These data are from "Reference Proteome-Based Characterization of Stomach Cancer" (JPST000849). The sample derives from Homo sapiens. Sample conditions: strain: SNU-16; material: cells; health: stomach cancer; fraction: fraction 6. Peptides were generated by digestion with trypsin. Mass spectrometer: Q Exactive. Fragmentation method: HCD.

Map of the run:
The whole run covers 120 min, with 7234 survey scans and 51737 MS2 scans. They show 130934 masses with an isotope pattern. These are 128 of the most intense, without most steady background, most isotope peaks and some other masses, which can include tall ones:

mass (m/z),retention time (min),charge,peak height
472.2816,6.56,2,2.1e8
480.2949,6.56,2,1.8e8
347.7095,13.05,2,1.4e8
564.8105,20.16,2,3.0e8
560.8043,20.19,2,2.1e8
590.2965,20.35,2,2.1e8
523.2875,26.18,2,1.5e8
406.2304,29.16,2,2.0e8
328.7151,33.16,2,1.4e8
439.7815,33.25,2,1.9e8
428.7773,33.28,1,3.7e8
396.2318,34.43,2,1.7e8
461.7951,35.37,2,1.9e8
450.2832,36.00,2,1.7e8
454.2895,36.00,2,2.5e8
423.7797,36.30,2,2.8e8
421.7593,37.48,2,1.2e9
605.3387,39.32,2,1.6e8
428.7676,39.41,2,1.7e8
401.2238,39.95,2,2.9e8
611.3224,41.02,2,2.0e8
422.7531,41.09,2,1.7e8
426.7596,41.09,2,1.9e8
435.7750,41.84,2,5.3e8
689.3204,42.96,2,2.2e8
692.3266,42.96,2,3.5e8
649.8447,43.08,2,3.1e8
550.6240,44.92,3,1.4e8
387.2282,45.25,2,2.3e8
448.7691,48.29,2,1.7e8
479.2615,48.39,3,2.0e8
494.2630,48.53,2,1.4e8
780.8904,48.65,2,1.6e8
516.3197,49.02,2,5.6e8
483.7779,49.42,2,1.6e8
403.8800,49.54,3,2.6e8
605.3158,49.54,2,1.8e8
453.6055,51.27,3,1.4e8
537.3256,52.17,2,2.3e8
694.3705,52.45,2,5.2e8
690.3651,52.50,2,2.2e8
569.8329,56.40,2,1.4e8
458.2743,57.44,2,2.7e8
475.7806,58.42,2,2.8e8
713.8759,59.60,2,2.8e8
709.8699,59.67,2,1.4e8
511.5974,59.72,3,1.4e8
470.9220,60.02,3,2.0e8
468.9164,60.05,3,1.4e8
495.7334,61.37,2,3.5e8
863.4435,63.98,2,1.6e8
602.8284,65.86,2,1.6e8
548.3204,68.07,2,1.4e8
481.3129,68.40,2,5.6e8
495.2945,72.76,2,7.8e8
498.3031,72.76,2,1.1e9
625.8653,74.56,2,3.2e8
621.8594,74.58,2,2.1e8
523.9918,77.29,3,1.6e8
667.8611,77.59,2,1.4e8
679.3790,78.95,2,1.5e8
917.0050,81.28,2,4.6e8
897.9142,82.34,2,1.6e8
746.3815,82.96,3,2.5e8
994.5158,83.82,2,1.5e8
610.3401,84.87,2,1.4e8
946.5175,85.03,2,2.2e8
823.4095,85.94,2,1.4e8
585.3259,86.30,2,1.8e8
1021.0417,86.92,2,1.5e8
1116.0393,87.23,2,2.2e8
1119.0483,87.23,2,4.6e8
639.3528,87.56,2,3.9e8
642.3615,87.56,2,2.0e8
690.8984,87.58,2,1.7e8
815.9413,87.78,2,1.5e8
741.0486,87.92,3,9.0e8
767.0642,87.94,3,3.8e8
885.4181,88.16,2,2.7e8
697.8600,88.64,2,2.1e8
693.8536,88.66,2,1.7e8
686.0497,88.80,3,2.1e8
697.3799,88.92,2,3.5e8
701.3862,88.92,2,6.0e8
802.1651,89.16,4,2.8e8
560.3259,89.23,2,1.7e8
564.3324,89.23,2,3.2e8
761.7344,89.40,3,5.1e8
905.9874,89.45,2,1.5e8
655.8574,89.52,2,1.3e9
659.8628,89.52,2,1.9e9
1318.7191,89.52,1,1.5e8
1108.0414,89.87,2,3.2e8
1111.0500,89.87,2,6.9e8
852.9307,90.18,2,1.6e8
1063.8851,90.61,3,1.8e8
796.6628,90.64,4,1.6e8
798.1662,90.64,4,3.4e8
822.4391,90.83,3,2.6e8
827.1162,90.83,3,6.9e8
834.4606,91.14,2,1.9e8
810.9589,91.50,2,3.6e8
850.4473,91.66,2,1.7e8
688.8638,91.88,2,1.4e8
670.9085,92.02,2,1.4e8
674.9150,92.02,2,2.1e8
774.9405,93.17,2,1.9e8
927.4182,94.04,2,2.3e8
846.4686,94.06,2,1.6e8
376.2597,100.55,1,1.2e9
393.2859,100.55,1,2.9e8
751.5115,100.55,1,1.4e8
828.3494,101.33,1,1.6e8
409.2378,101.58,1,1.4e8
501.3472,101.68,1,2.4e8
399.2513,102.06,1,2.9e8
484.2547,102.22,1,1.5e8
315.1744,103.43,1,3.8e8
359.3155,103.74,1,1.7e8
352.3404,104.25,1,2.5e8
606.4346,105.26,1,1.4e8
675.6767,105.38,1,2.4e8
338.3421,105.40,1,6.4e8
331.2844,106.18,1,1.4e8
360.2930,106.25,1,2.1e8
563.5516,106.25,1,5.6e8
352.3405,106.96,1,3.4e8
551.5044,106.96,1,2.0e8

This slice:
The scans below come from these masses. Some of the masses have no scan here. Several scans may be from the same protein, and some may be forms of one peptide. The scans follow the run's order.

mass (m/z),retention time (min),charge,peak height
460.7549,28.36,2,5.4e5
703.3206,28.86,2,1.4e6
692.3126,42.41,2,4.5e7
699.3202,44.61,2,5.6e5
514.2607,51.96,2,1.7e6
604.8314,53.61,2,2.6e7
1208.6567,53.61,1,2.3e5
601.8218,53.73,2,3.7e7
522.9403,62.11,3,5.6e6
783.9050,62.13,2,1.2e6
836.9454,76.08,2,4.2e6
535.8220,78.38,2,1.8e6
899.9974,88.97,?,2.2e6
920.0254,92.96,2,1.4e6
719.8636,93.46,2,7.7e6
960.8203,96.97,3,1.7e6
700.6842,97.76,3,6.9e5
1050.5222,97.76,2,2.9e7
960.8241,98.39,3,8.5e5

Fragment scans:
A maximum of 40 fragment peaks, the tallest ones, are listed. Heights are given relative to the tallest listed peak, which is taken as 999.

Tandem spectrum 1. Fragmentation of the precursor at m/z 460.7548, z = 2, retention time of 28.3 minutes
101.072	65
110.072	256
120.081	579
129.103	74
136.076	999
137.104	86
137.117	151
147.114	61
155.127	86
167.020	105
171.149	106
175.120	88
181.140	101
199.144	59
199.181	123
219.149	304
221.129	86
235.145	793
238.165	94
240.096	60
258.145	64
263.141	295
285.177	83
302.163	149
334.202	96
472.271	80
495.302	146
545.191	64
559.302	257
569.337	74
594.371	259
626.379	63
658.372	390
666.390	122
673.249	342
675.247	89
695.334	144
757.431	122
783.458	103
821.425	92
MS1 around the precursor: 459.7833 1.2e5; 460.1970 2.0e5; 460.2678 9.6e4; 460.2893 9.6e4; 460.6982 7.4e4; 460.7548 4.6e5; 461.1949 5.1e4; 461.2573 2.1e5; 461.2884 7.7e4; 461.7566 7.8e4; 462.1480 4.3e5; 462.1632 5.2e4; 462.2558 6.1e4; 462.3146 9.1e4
Marked peaks: 136.08 = Imm-Y, 235.15 = a2, 658.37 = y6, 263.14 = b2, 594.37 = y6-CH4SO, 559.30 = y5, 137.12 = y1-H2O, 302.16 = y2, 495.30 = y5-CH4SO, 757.43 = y7-CH4SO, 238.17 = y2-CH4SO, 155.13 = y1, 472.27 = y4, 258.15 = int SGL
Best candidate: VYVSGLM(+15.99)K(+8.01) 99%

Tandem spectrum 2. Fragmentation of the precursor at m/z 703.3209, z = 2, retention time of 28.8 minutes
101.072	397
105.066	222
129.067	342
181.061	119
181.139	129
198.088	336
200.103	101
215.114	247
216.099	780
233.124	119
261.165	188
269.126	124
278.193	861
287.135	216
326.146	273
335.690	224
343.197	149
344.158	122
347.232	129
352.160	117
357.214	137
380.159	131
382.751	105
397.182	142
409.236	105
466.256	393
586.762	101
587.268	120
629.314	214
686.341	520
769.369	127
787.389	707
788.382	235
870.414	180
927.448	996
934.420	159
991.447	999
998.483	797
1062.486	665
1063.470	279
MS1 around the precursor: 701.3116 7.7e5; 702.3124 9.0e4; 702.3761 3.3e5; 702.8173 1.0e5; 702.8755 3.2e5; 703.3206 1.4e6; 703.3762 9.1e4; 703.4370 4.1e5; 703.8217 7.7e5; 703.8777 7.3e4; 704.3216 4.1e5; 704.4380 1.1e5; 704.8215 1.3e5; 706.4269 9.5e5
Marked peaks: 991.45 = y9, 927.45 = y9-CH4SO, 278.19 = y2, 998.48 = y10-CH4SO, 216.10 = b3, 787.39 = y7, 1062.49 = y10, 686.34 = y6, 101.07 = a2, 466.26 = y4, 129.07 = b2, 198.09 = b3-H2O, 326.15 = b4-H2O, 287.14 = int ASQ, 629.31 = y5, 261.17 = y2-NH3, 934.42 = y8, 397.18 = b5-H2O, 181.14 = y1, 269.13 = int ASQ-H2O, 344.16 = b4, 409.24 = y3, 200.10 = int QA
Best candidate: GASQAGM(+15.99)TGYGMPR(+6.02) 99%

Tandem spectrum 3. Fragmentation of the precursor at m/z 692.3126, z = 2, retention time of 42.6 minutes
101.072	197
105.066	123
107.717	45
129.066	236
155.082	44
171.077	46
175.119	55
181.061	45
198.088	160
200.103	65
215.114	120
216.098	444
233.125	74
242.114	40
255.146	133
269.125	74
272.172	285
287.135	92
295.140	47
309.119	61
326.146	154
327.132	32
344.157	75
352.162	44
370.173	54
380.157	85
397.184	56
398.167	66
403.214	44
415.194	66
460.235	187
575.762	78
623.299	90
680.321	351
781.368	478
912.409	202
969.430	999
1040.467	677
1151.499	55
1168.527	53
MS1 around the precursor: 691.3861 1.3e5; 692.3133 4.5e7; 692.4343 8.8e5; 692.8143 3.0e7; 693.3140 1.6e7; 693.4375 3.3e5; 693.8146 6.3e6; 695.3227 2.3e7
Relative to scan 2, the neutral mass is about 22.02 Da lighter. Shared peaks include scan 2's b2, b3 and b4. Shifted by that mass: that scan's y8 to 912.41, y9 to 969.43, y10 to 1040.47.
Marked peaks: 969.43 = y9, 1040.47 = y10, 781.37 = y7, 216.10 = b3, 680.32 = y6, 272.17 = y2, 129.07 = b2, 912.41 = y8, 101.07 = a2, 460.24 = y4, 198.09 = b3-H2O, 326.15 = b4-H2O, 255.15 = y2-NH3, 287.14 = int ASQ, 623.30 = y5, 575.76 = y11-H2O(2+), 344.16 = b4, 269.13 = int ASQ-H2O, 398.17 = b5-NH3, 415.19 = b5, 200.10 = int QA, 397.18 = b5-H2O, 175.12 = y1, 1151.50 = y11-NH3, 1168.53 = y11, 403.21 = y3, 327.13 = b4-NH3
Best candidate: GASQAGMTGYGMPR 99%

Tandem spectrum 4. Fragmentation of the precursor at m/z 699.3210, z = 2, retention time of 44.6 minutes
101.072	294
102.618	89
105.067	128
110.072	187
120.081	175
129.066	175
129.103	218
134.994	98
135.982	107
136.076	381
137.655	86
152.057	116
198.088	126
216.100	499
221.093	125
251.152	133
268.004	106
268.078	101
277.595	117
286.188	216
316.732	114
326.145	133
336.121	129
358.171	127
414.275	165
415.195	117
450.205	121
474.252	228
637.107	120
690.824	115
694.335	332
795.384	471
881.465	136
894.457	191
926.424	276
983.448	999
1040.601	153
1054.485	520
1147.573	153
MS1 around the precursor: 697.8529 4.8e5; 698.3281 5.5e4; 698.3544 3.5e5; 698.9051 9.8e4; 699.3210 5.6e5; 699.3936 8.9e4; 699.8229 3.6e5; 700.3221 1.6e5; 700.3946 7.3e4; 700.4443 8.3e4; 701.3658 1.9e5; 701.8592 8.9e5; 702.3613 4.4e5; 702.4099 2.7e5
Relative to scan 3, the neutral mass is about 14.02 Da heavier. Recurring here: scan 3's b2, b3 and b5. Moved by the same mass: that scan's y2 to 286.19, y4 to 474.25, y6 to 694.34, y7 to 795.38, y8 to 926.42.
Marked peaks: 983.45 = y9, 1054.49 = y10, 216.10 = b3, 795.38 = y7, 136.08 = Imm-Y, 694.34 = y6, 101.07 = a2, 926.42 = y8, 474.25 = y4, 286.19 = y2, 129.07 = b2, 326.15 = b4-H2O, 358.17 = int ASQA, 198.09 = b3-H2O, 221.09 = int GY, 415.20 = b5
Best candidate: GASQAGMTGYGMPR(+14.02) 85%

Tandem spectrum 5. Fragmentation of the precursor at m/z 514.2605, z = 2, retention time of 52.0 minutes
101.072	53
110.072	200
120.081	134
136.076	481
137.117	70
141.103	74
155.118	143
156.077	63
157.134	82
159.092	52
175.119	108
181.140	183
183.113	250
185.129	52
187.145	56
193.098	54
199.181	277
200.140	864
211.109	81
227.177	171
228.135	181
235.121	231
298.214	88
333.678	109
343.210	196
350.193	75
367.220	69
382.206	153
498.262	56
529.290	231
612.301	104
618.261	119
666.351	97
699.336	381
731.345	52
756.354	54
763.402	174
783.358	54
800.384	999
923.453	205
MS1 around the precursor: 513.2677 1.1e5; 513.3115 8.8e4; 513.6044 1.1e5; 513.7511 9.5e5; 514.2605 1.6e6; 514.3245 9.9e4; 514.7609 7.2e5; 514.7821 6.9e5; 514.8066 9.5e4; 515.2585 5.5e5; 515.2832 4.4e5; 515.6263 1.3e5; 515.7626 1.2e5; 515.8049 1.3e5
Marked peaks: 800.38 = y6, 200.14 = a2, 699.34 = y5, 181.14 = y1, 228.14 = b2, 612.30 = y4, 211.11 = b2-NH3, 350.19 = y2-NH3, 367.22 = y2, 498.26 = y3, 783.36 = y6-NH3, 159.09 = Imm-W
Best candidate: NLTSNMWR(+6.02) 99%

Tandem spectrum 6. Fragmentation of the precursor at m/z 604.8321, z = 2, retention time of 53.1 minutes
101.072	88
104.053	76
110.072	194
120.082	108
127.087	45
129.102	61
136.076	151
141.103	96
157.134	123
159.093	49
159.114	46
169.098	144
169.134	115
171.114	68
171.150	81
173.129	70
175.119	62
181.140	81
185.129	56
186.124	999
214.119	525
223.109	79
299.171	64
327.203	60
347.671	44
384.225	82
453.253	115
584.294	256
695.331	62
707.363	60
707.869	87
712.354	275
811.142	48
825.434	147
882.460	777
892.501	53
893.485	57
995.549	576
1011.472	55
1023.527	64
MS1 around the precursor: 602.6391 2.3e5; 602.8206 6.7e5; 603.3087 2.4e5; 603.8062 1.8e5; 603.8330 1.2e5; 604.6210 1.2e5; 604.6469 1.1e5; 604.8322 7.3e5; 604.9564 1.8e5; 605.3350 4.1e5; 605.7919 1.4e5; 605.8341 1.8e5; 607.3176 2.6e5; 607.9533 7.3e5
Marked peaks: 186.12 = a2, 882.46 = y8, 995.55 = y9, 214.12 = b2, 712.35 = y6, 584.29 = y5, 825.43 = y7, 453.25 = y4, 101.07 = Imm-Q, 384.23 = b4, 181.14 = y1, 104.05 = Imm-M, 171.11 = int IG, 299.17 = int GLQ, 695.33 = y6-NH3, 327.20 = b3, 347.67 = y6-H2O(2+)
Best candidate: NVIGLQMGTNR(+6.02) 99%

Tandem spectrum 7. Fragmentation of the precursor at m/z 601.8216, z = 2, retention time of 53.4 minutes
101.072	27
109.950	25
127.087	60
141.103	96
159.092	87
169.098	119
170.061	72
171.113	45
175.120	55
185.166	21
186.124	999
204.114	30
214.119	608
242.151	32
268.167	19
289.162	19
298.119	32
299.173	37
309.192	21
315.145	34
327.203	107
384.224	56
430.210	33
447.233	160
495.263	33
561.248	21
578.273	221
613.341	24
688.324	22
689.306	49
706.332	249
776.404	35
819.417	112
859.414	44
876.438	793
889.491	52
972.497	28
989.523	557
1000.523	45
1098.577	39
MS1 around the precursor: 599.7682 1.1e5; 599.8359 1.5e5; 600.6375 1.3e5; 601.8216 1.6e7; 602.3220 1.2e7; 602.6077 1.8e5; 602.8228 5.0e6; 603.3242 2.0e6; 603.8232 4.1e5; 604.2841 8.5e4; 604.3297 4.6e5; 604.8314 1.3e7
Relative to scan 6, the neutral mass is about 6.02 Da lighter. Recurring here: that scan's b2, b3 and b4. Moved by the same mass: that scan's y1 to 175.12, y4 to 447.23, y5 to 578.27, y6 to 706.33, y7 to 819.42.
Marked peaks: 186.12 = a2, 876.44 = y8, 214.12 = b2, 989.52 = y9, 706.33 = y6, 578.27 = y5, 447.23 = y4, 819.42 = y7, 327.20 = b3, 384.22 = b4, 175.12 = y1, 689.31 = y6-NH3, 171.11 = int IG, 859.41 = y8-NH3, 299.17 = int GLQ, 495.26 = y9(2+), 430.21 = y4-NH3, 242.15 = int LQ, 972.50 = y9-NH3, 101.07 = Imm-Q, 688.32 = y6-H2O, 309.19 = b3-H2O, 561.25 = y5-NH3, 289.16 = y2
Best candidate: NVIGLQMGTNR 99%

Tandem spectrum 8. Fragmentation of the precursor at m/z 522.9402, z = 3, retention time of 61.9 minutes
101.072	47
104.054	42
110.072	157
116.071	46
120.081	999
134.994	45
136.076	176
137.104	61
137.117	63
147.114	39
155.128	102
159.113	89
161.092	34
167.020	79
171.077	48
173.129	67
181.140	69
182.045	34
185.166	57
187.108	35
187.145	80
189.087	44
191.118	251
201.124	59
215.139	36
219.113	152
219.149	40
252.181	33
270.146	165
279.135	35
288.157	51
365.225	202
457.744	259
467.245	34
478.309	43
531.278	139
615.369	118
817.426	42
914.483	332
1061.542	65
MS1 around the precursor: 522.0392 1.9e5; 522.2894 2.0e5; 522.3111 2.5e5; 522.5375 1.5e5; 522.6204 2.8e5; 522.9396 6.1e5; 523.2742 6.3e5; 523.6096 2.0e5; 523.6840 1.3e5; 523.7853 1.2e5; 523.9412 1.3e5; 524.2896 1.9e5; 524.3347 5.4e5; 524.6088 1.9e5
Marked peaks: 120.08 = Imm-F, 914.48 = y8, 457.74 = y8(2+), 191.12 = a2, 365.23 = y3, 270.15 = int STV-H2O, 110.07 = Imm-H, 219.11 = b2, 531.28 = y9(2+), 615.37 = y5, 181.14 = y1, 173.13 = int TV-CO, 1061.54 = y9, 201.12 = int TV, 288.16 = int STV, 171.08 = int ST-H2O, 189.09 = int ST, 478.31 = y4, 817.43 = y7, 161.09 = int ST-CO
Best candidate: FASTVFPSDHIPSR(+6.02) 99%

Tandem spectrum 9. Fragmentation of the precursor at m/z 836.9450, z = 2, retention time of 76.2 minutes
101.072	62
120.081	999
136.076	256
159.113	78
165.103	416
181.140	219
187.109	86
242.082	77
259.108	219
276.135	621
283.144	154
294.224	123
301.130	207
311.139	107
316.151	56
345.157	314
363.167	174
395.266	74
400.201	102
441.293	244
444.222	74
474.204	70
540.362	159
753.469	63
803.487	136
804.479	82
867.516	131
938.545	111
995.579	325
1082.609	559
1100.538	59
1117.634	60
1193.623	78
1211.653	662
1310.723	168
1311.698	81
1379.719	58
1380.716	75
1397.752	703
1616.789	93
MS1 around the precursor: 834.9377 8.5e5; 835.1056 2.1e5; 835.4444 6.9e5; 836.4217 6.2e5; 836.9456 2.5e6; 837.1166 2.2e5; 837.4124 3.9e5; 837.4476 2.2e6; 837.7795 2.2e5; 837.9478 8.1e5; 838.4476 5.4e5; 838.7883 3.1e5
Marked peaks: 120.08 = Imm-F, 1397.75 = y13, 1211.65 = y11, 276.14 = b2, 1082.61 = y10, 995.58 = y9, 345.16 = b3-H2O, 441.29 = y3, 259.11 = b2-NH3, 181.14 = y1, 363.17 = b3, 1310.72 = y12, 540.36 = y4, 867.52 = y7, 294.22 = y2, 187.11 = int SV, 159.11 = int SV-CO, 1380.72 = y13-NH3, 444.22 = b4-H2O, 753.47 = y6, 101.07 = Imm-Q, 316.15 = int SVE
Best candidate: FQSVESGANNVVFIR(+6.02) 99%

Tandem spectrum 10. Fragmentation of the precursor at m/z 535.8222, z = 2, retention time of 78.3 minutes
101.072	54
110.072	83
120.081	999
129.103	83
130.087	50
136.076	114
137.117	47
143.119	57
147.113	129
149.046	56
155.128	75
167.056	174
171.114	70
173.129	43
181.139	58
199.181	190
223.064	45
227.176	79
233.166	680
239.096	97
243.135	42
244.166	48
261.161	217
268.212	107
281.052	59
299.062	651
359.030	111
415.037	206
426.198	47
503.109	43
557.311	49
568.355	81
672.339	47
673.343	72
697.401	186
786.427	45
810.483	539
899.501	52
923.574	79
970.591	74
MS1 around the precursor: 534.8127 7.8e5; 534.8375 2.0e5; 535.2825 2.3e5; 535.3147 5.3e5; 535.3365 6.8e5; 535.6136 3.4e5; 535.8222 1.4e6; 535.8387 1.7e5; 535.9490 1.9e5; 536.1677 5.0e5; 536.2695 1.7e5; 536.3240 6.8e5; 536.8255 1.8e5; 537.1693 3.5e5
Marked peaks: 120.08 = Imm-F, 233.17 = a2, 810.48 = y7, 261.16 = b2, 199.18 = int LL-CO, 697.40 = y6, 268.21 = y2, 568.36 = y5, 923.57 = y8, 227.18 = int LL, 155.13 = y1, 899.50 = b8-NH3, 137.12 = y1-H2O, 243.14 = int LE
Best candidate: FLLENSVLK(+8.01) 99%

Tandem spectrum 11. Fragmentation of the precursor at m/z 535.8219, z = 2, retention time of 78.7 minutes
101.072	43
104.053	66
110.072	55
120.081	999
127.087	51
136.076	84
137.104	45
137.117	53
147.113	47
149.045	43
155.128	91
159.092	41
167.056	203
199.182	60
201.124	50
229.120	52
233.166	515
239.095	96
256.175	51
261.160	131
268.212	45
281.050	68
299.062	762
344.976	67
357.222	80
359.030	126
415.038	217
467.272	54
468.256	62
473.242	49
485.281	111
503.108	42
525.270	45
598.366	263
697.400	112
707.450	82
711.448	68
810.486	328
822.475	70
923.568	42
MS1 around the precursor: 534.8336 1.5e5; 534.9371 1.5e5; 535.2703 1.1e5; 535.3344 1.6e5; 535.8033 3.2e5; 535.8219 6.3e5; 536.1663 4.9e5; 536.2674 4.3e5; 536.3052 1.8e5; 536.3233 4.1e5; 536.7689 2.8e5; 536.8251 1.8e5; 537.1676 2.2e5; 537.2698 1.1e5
The same precursor as scan 10 and at about the same time. Shared peaks include that scan's b2, y1, y2, y6, y7 and y8.
Marked peaks: 120.08 = Imm-F, 233.17 = a2, 810.49 = y7, 261.16 = b2, 697.40 = y6, 485.28 = b4-H2O, 155.13 = y1, 137.12 = y1-H2O, 268.21 = y2, 923.57 = y8
Best candidate: FLLENSVLK(+8.01) 99%

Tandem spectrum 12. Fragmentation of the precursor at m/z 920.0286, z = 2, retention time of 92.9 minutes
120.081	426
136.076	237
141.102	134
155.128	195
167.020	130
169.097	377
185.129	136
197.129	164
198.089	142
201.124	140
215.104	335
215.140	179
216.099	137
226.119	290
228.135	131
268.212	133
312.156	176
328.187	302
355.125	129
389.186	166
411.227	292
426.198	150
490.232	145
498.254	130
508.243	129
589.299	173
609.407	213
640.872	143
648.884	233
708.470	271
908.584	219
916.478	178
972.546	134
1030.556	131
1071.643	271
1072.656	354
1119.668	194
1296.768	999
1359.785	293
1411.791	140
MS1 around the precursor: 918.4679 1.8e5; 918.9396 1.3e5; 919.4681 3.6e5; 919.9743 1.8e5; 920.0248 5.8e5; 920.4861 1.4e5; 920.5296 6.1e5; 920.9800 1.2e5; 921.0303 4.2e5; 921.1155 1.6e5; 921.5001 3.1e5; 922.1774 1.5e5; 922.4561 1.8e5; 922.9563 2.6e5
Marked peaks: 1296.77 = y11, 215.10 = b2, 328.19 = b3, 411.23 = b4-H2O, 226.12 = int PQ, 708.47 = y6, 1071.64 = y9, 136.08 = Imm-Y, 648.88 = y11(2+), 908.58 = y8, 609.41 = y5, 155.13 = y1, 215.14 = int LT, 589.30 = int PQYTV, 389.19 = int PQY, 197.13 = int LT-H2O, 490.23 = int PQYT, 198.09 = int TN-H2O, 201.12 = int TV, 216.10 = int TN, 268.21 = y2
Best candidate: VDLTNPQYTVVVEIIK(+8.01) 99%

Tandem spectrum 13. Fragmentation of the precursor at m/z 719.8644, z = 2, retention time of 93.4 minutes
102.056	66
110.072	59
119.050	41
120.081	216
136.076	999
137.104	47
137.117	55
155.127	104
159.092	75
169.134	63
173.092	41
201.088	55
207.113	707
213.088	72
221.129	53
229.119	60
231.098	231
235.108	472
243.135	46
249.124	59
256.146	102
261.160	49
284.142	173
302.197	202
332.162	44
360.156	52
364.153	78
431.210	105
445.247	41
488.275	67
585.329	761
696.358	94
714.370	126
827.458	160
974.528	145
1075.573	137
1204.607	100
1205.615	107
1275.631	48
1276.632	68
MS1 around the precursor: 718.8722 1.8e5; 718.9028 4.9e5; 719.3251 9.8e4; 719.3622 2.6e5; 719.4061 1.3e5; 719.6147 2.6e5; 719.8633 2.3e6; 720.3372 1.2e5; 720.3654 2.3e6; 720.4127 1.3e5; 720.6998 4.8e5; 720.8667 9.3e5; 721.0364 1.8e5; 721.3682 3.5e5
Marked peaks: 136.08 = Imm-Y, 585.33 = y4, 207.11 = a2, 235.11 = b2, 231.10 = int ET, 120.08 = Imm-F, 302.20 = y2, 284.14 = int PW, 827.46 = y6, 974.53 = y7, 1075.57 = y8, 714.37 = y5, 1205.62 = y9 13C, 431.21 = int PWF, 155.13 = y1, 256.15 = int PW-CO, 1204.61 = y9, 696.36 = y5-H2O, 364.15 = b3, 159.09 = Imm-W, 213.09 = int ET-H2O, 488.28 = y3, 102.06 = Imm-E, 249.12 = int TF, 201.09 = int AE, 137.12 = y1-H2O, 221.13 = int TF-CO, 261.16 = int FL, 243.14 = int LE, 173.09 = int AE-CO
Best candidate: YAETFLEPWFK(+8.01) 99%

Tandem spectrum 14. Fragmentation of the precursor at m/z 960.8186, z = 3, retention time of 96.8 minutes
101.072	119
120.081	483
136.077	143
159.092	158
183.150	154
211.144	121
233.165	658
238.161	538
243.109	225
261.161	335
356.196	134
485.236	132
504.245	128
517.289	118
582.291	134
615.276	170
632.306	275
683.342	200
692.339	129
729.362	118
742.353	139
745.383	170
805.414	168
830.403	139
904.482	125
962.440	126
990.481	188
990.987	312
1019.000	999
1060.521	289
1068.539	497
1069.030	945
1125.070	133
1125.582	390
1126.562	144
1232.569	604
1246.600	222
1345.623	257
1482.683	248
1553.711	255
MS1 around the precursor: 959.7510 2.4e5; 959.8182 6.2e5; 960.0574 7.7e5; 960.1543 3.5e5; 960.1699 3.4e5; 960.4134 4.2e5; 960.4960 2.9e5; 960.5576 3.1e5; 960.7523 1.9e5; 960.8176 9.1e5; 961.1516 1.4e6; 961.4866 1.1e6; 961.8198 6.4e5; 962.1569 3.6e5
Marked peaks: 1019.00 = y20(2+), 233.17 = a2, 1232.57 = y12, 238.16 = y2, 1068.54 = y21(2+), 120.08 = Imm-F, 261.16 = b2, 990.99 = y19(2+) 13C, 1060.52 = y10, 632.31 = b5, 243.11 = int NQ, 683.34 = y7, 990.48 = y19(2+), 615.28 = b5-NH3, 745.38 = b6, 830.40 = y8, 356.20 = int NQL, 582.29 = y6, 1125.07 = y22(2+), 485.24 = int ENQL, 504.25 = b4, 101.07 = Imm-Q
Best candidate: LFENQLVGPESIAHIGDVMFTGTADGR(+6.02) 99%

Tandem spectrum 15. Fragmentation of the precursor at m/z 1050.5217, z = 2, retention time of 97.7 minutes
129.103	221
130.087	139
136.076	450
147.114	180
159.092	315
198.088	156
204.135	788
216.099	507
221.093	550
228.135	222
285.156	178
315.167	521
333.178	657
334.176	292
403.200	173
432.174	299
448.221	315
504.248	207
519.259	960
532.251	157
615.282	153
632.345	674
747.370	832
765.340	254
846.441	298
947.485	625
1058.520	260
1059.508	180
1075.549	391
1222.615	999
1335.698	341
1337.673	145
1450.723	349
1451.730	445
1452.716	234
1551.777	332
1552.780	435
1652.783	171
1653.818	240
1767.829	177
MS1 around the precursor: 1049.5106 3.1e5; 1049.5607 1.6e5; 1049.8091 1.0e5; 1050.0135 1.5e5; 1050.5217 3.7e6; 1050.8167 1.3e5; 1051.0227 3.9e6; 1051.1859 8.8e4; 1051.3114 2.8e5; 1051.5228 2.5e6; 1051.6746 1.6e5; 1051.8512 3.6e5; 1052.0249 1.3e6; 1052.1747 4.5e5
Marked peaks: 1222.62 = y10, 519.26 = y4, 747.37 = y6, 204.14 = y2, 632.35 = y5, 333.18 = y3, 947.49 = y8, 221.09 = b2, 315.17 = y3-H2O, 216.10 = int NT, 136.08 = Imm-Y, 1451.73 = y12 13C, 1552.78 = y13 13C, 1075.55 = y9, 1450.72 = y12, 1335.70 = y11, 1551.78 = y13, 448.22 = b4, 159.09 = Imm-W, 432.17 = int NTTD, 846.44 = y7, 334.18 = b3, 1058.52 = y9-NH3, 765.34 = b7, 228.14 = int IN, 129.10 = y1-H2O, 504.25 = int DIFQ, 147.11 = y1, 285.16 = int GIN, 198.09 = int NT-H2O, 130.09 = y1-NH3
Best candidate: YGINTTDIFQTVDLWEGK 99%

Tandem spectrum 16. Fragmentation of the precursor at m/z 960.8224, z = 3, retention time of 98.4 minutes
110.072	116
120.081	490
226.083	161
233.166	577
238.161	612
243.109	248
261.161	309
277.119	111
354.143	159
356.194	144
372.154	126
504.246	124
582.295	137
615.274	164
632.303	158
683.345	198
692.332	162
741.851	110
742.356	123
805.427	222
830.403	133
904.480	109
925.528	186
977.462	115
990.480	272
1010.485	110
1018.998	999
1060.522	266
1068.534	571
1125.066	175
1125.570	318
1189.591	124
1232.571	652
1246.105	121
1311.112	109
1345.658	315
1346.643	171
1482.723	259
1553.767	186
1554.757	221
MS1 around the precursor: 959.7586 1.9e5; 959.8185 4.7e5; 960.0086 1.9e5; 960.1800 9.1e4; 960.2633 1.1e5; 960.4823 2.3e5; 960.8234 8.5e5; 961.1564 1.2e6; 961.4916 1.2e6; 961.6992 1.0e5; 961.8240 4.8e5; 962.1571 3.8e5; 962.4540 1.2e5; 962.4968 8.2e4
Same precursor as scan 14, but 2 min later. Recurring here: that scan's y7, y8, y10, y12, y19(2+), y20(2+), y21(2+) and y22(2+).
Marked peaks: 1019.00 = y20(2+), 1232.57 = y12, 238.16 = y2, 233.17 = a2, 1068.53 = y21(2+), 120.08 = Imm-F, 1125.57 = y22(2+) 13C, 1345.66 = y13, 261.16 = b2, 990.48 = y19(2+), 1060.52 = y10, 1482.72 = y14, 243.11 = int NQ, 683.35 = y7, 1553.77 = y15, 1125.07 = y22(2+), 615.27 = b5-NH3, 354.14 = int ENQ-H2O, 632.30 = b5, 356.19 = int NQL, 582.30 = y6, 830.40 = y8, 372.15 = int ENQ, 504.25 = b4, 742.36 = y14(2+) 13C, 110.07 = Imm-H, 277.12 = int FE, 1010.49 = y20-NH3(2+), 741.85 = y14(2+)
Best candidate: LFENQLVGPESIAHIGDVMFTGTADGR(+6.02) 99%

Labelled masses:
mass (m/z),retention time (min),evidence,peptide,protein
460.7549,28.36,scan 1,VYVSGLM(+15.99)K(+8.01),APMAP
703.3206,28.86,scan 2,GASQAGM(+15.99)TGYGMPR(+6.02),TAGLN2 (or a close relative)
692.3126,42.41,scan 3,GASQAGMTGYGMPR,TAGLN2 (or a close relative)
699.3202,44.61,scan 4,GASQAGMTGYGMPR(+14.02),TAGLN2 (or a close relative)
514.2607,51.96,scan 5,NLTSNMWR(+6.02),ECPAS
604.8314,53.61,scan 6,NVIGLQMGTNR(+6.02),TAGLN2
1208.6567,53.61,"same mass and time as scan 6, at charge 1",NVIGLQMGTNR(+6.02),TAGLN2
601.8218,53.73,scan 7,NVIGLQMGTNR,TAGLN2
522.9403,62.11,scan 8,FASTVFPSDHIPSR(+6.02),ECPAS
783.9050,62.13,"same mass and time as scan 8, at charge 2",FASTVFPSDHIPSR(+6.02),ECPAS
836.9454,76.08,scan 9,FQSVESGANNVVFIR(+6.02),THUMPD1
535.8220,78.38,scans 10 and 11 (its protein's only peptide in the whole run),FLLENSVLK(+8.01),RABGGTA (rests on one peptide)
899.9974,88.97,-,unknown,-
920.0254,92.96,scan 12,VDLTNPQYTVVVEIIK(+8.01),THUMPD1
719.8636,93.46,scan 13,YAETFLEPWFK(+8.01),THUMPD1
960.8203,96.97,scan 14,LFENQLVGPESIAHIGDVMFTGTADGR(+6.02),APMAP
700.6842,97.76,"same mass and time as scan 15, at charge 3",YGINTTDIFQTVDLWEGK,TAGLN2
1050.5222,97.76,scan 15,YGINTTDIFQTVDLWEGK,TAGLN2
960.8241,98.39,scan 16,LFENQLVGPESIAHIGDVMFTGTADGR(+6.02),APMAP

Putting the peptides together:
- Scans 1, 14 and 16: 2 peptides of Adipocyte plasma membrane-associated protein (APMAP, Q9HDC9). These scans cover residues 94-120 and 284-291 of its 416 residues.
- Scans 2, 3, 4, 6, 7 and 15: 3 peptides of Transgelin-2 (TAGLN2, P37802). These scans cover residues 103-120 and 172-196 of its 199 residues. 1 of the peptides could also come from a close relative.
- Scans 5 and 8: 2 peptides of Proteasome adapter and scaffold protein ECM29 (ECPAS, Q5VYK3). These scans cover residues 503-516 and 1170-1177 of its 1845 residues.
- Scans 9, 12 and 13: 3 peptides of THUMP domain-containing protein 1 (THUMPD1, Q9NXG2). These scans cover residues 117-131, 179-189 and 230-245 of its 353 residues.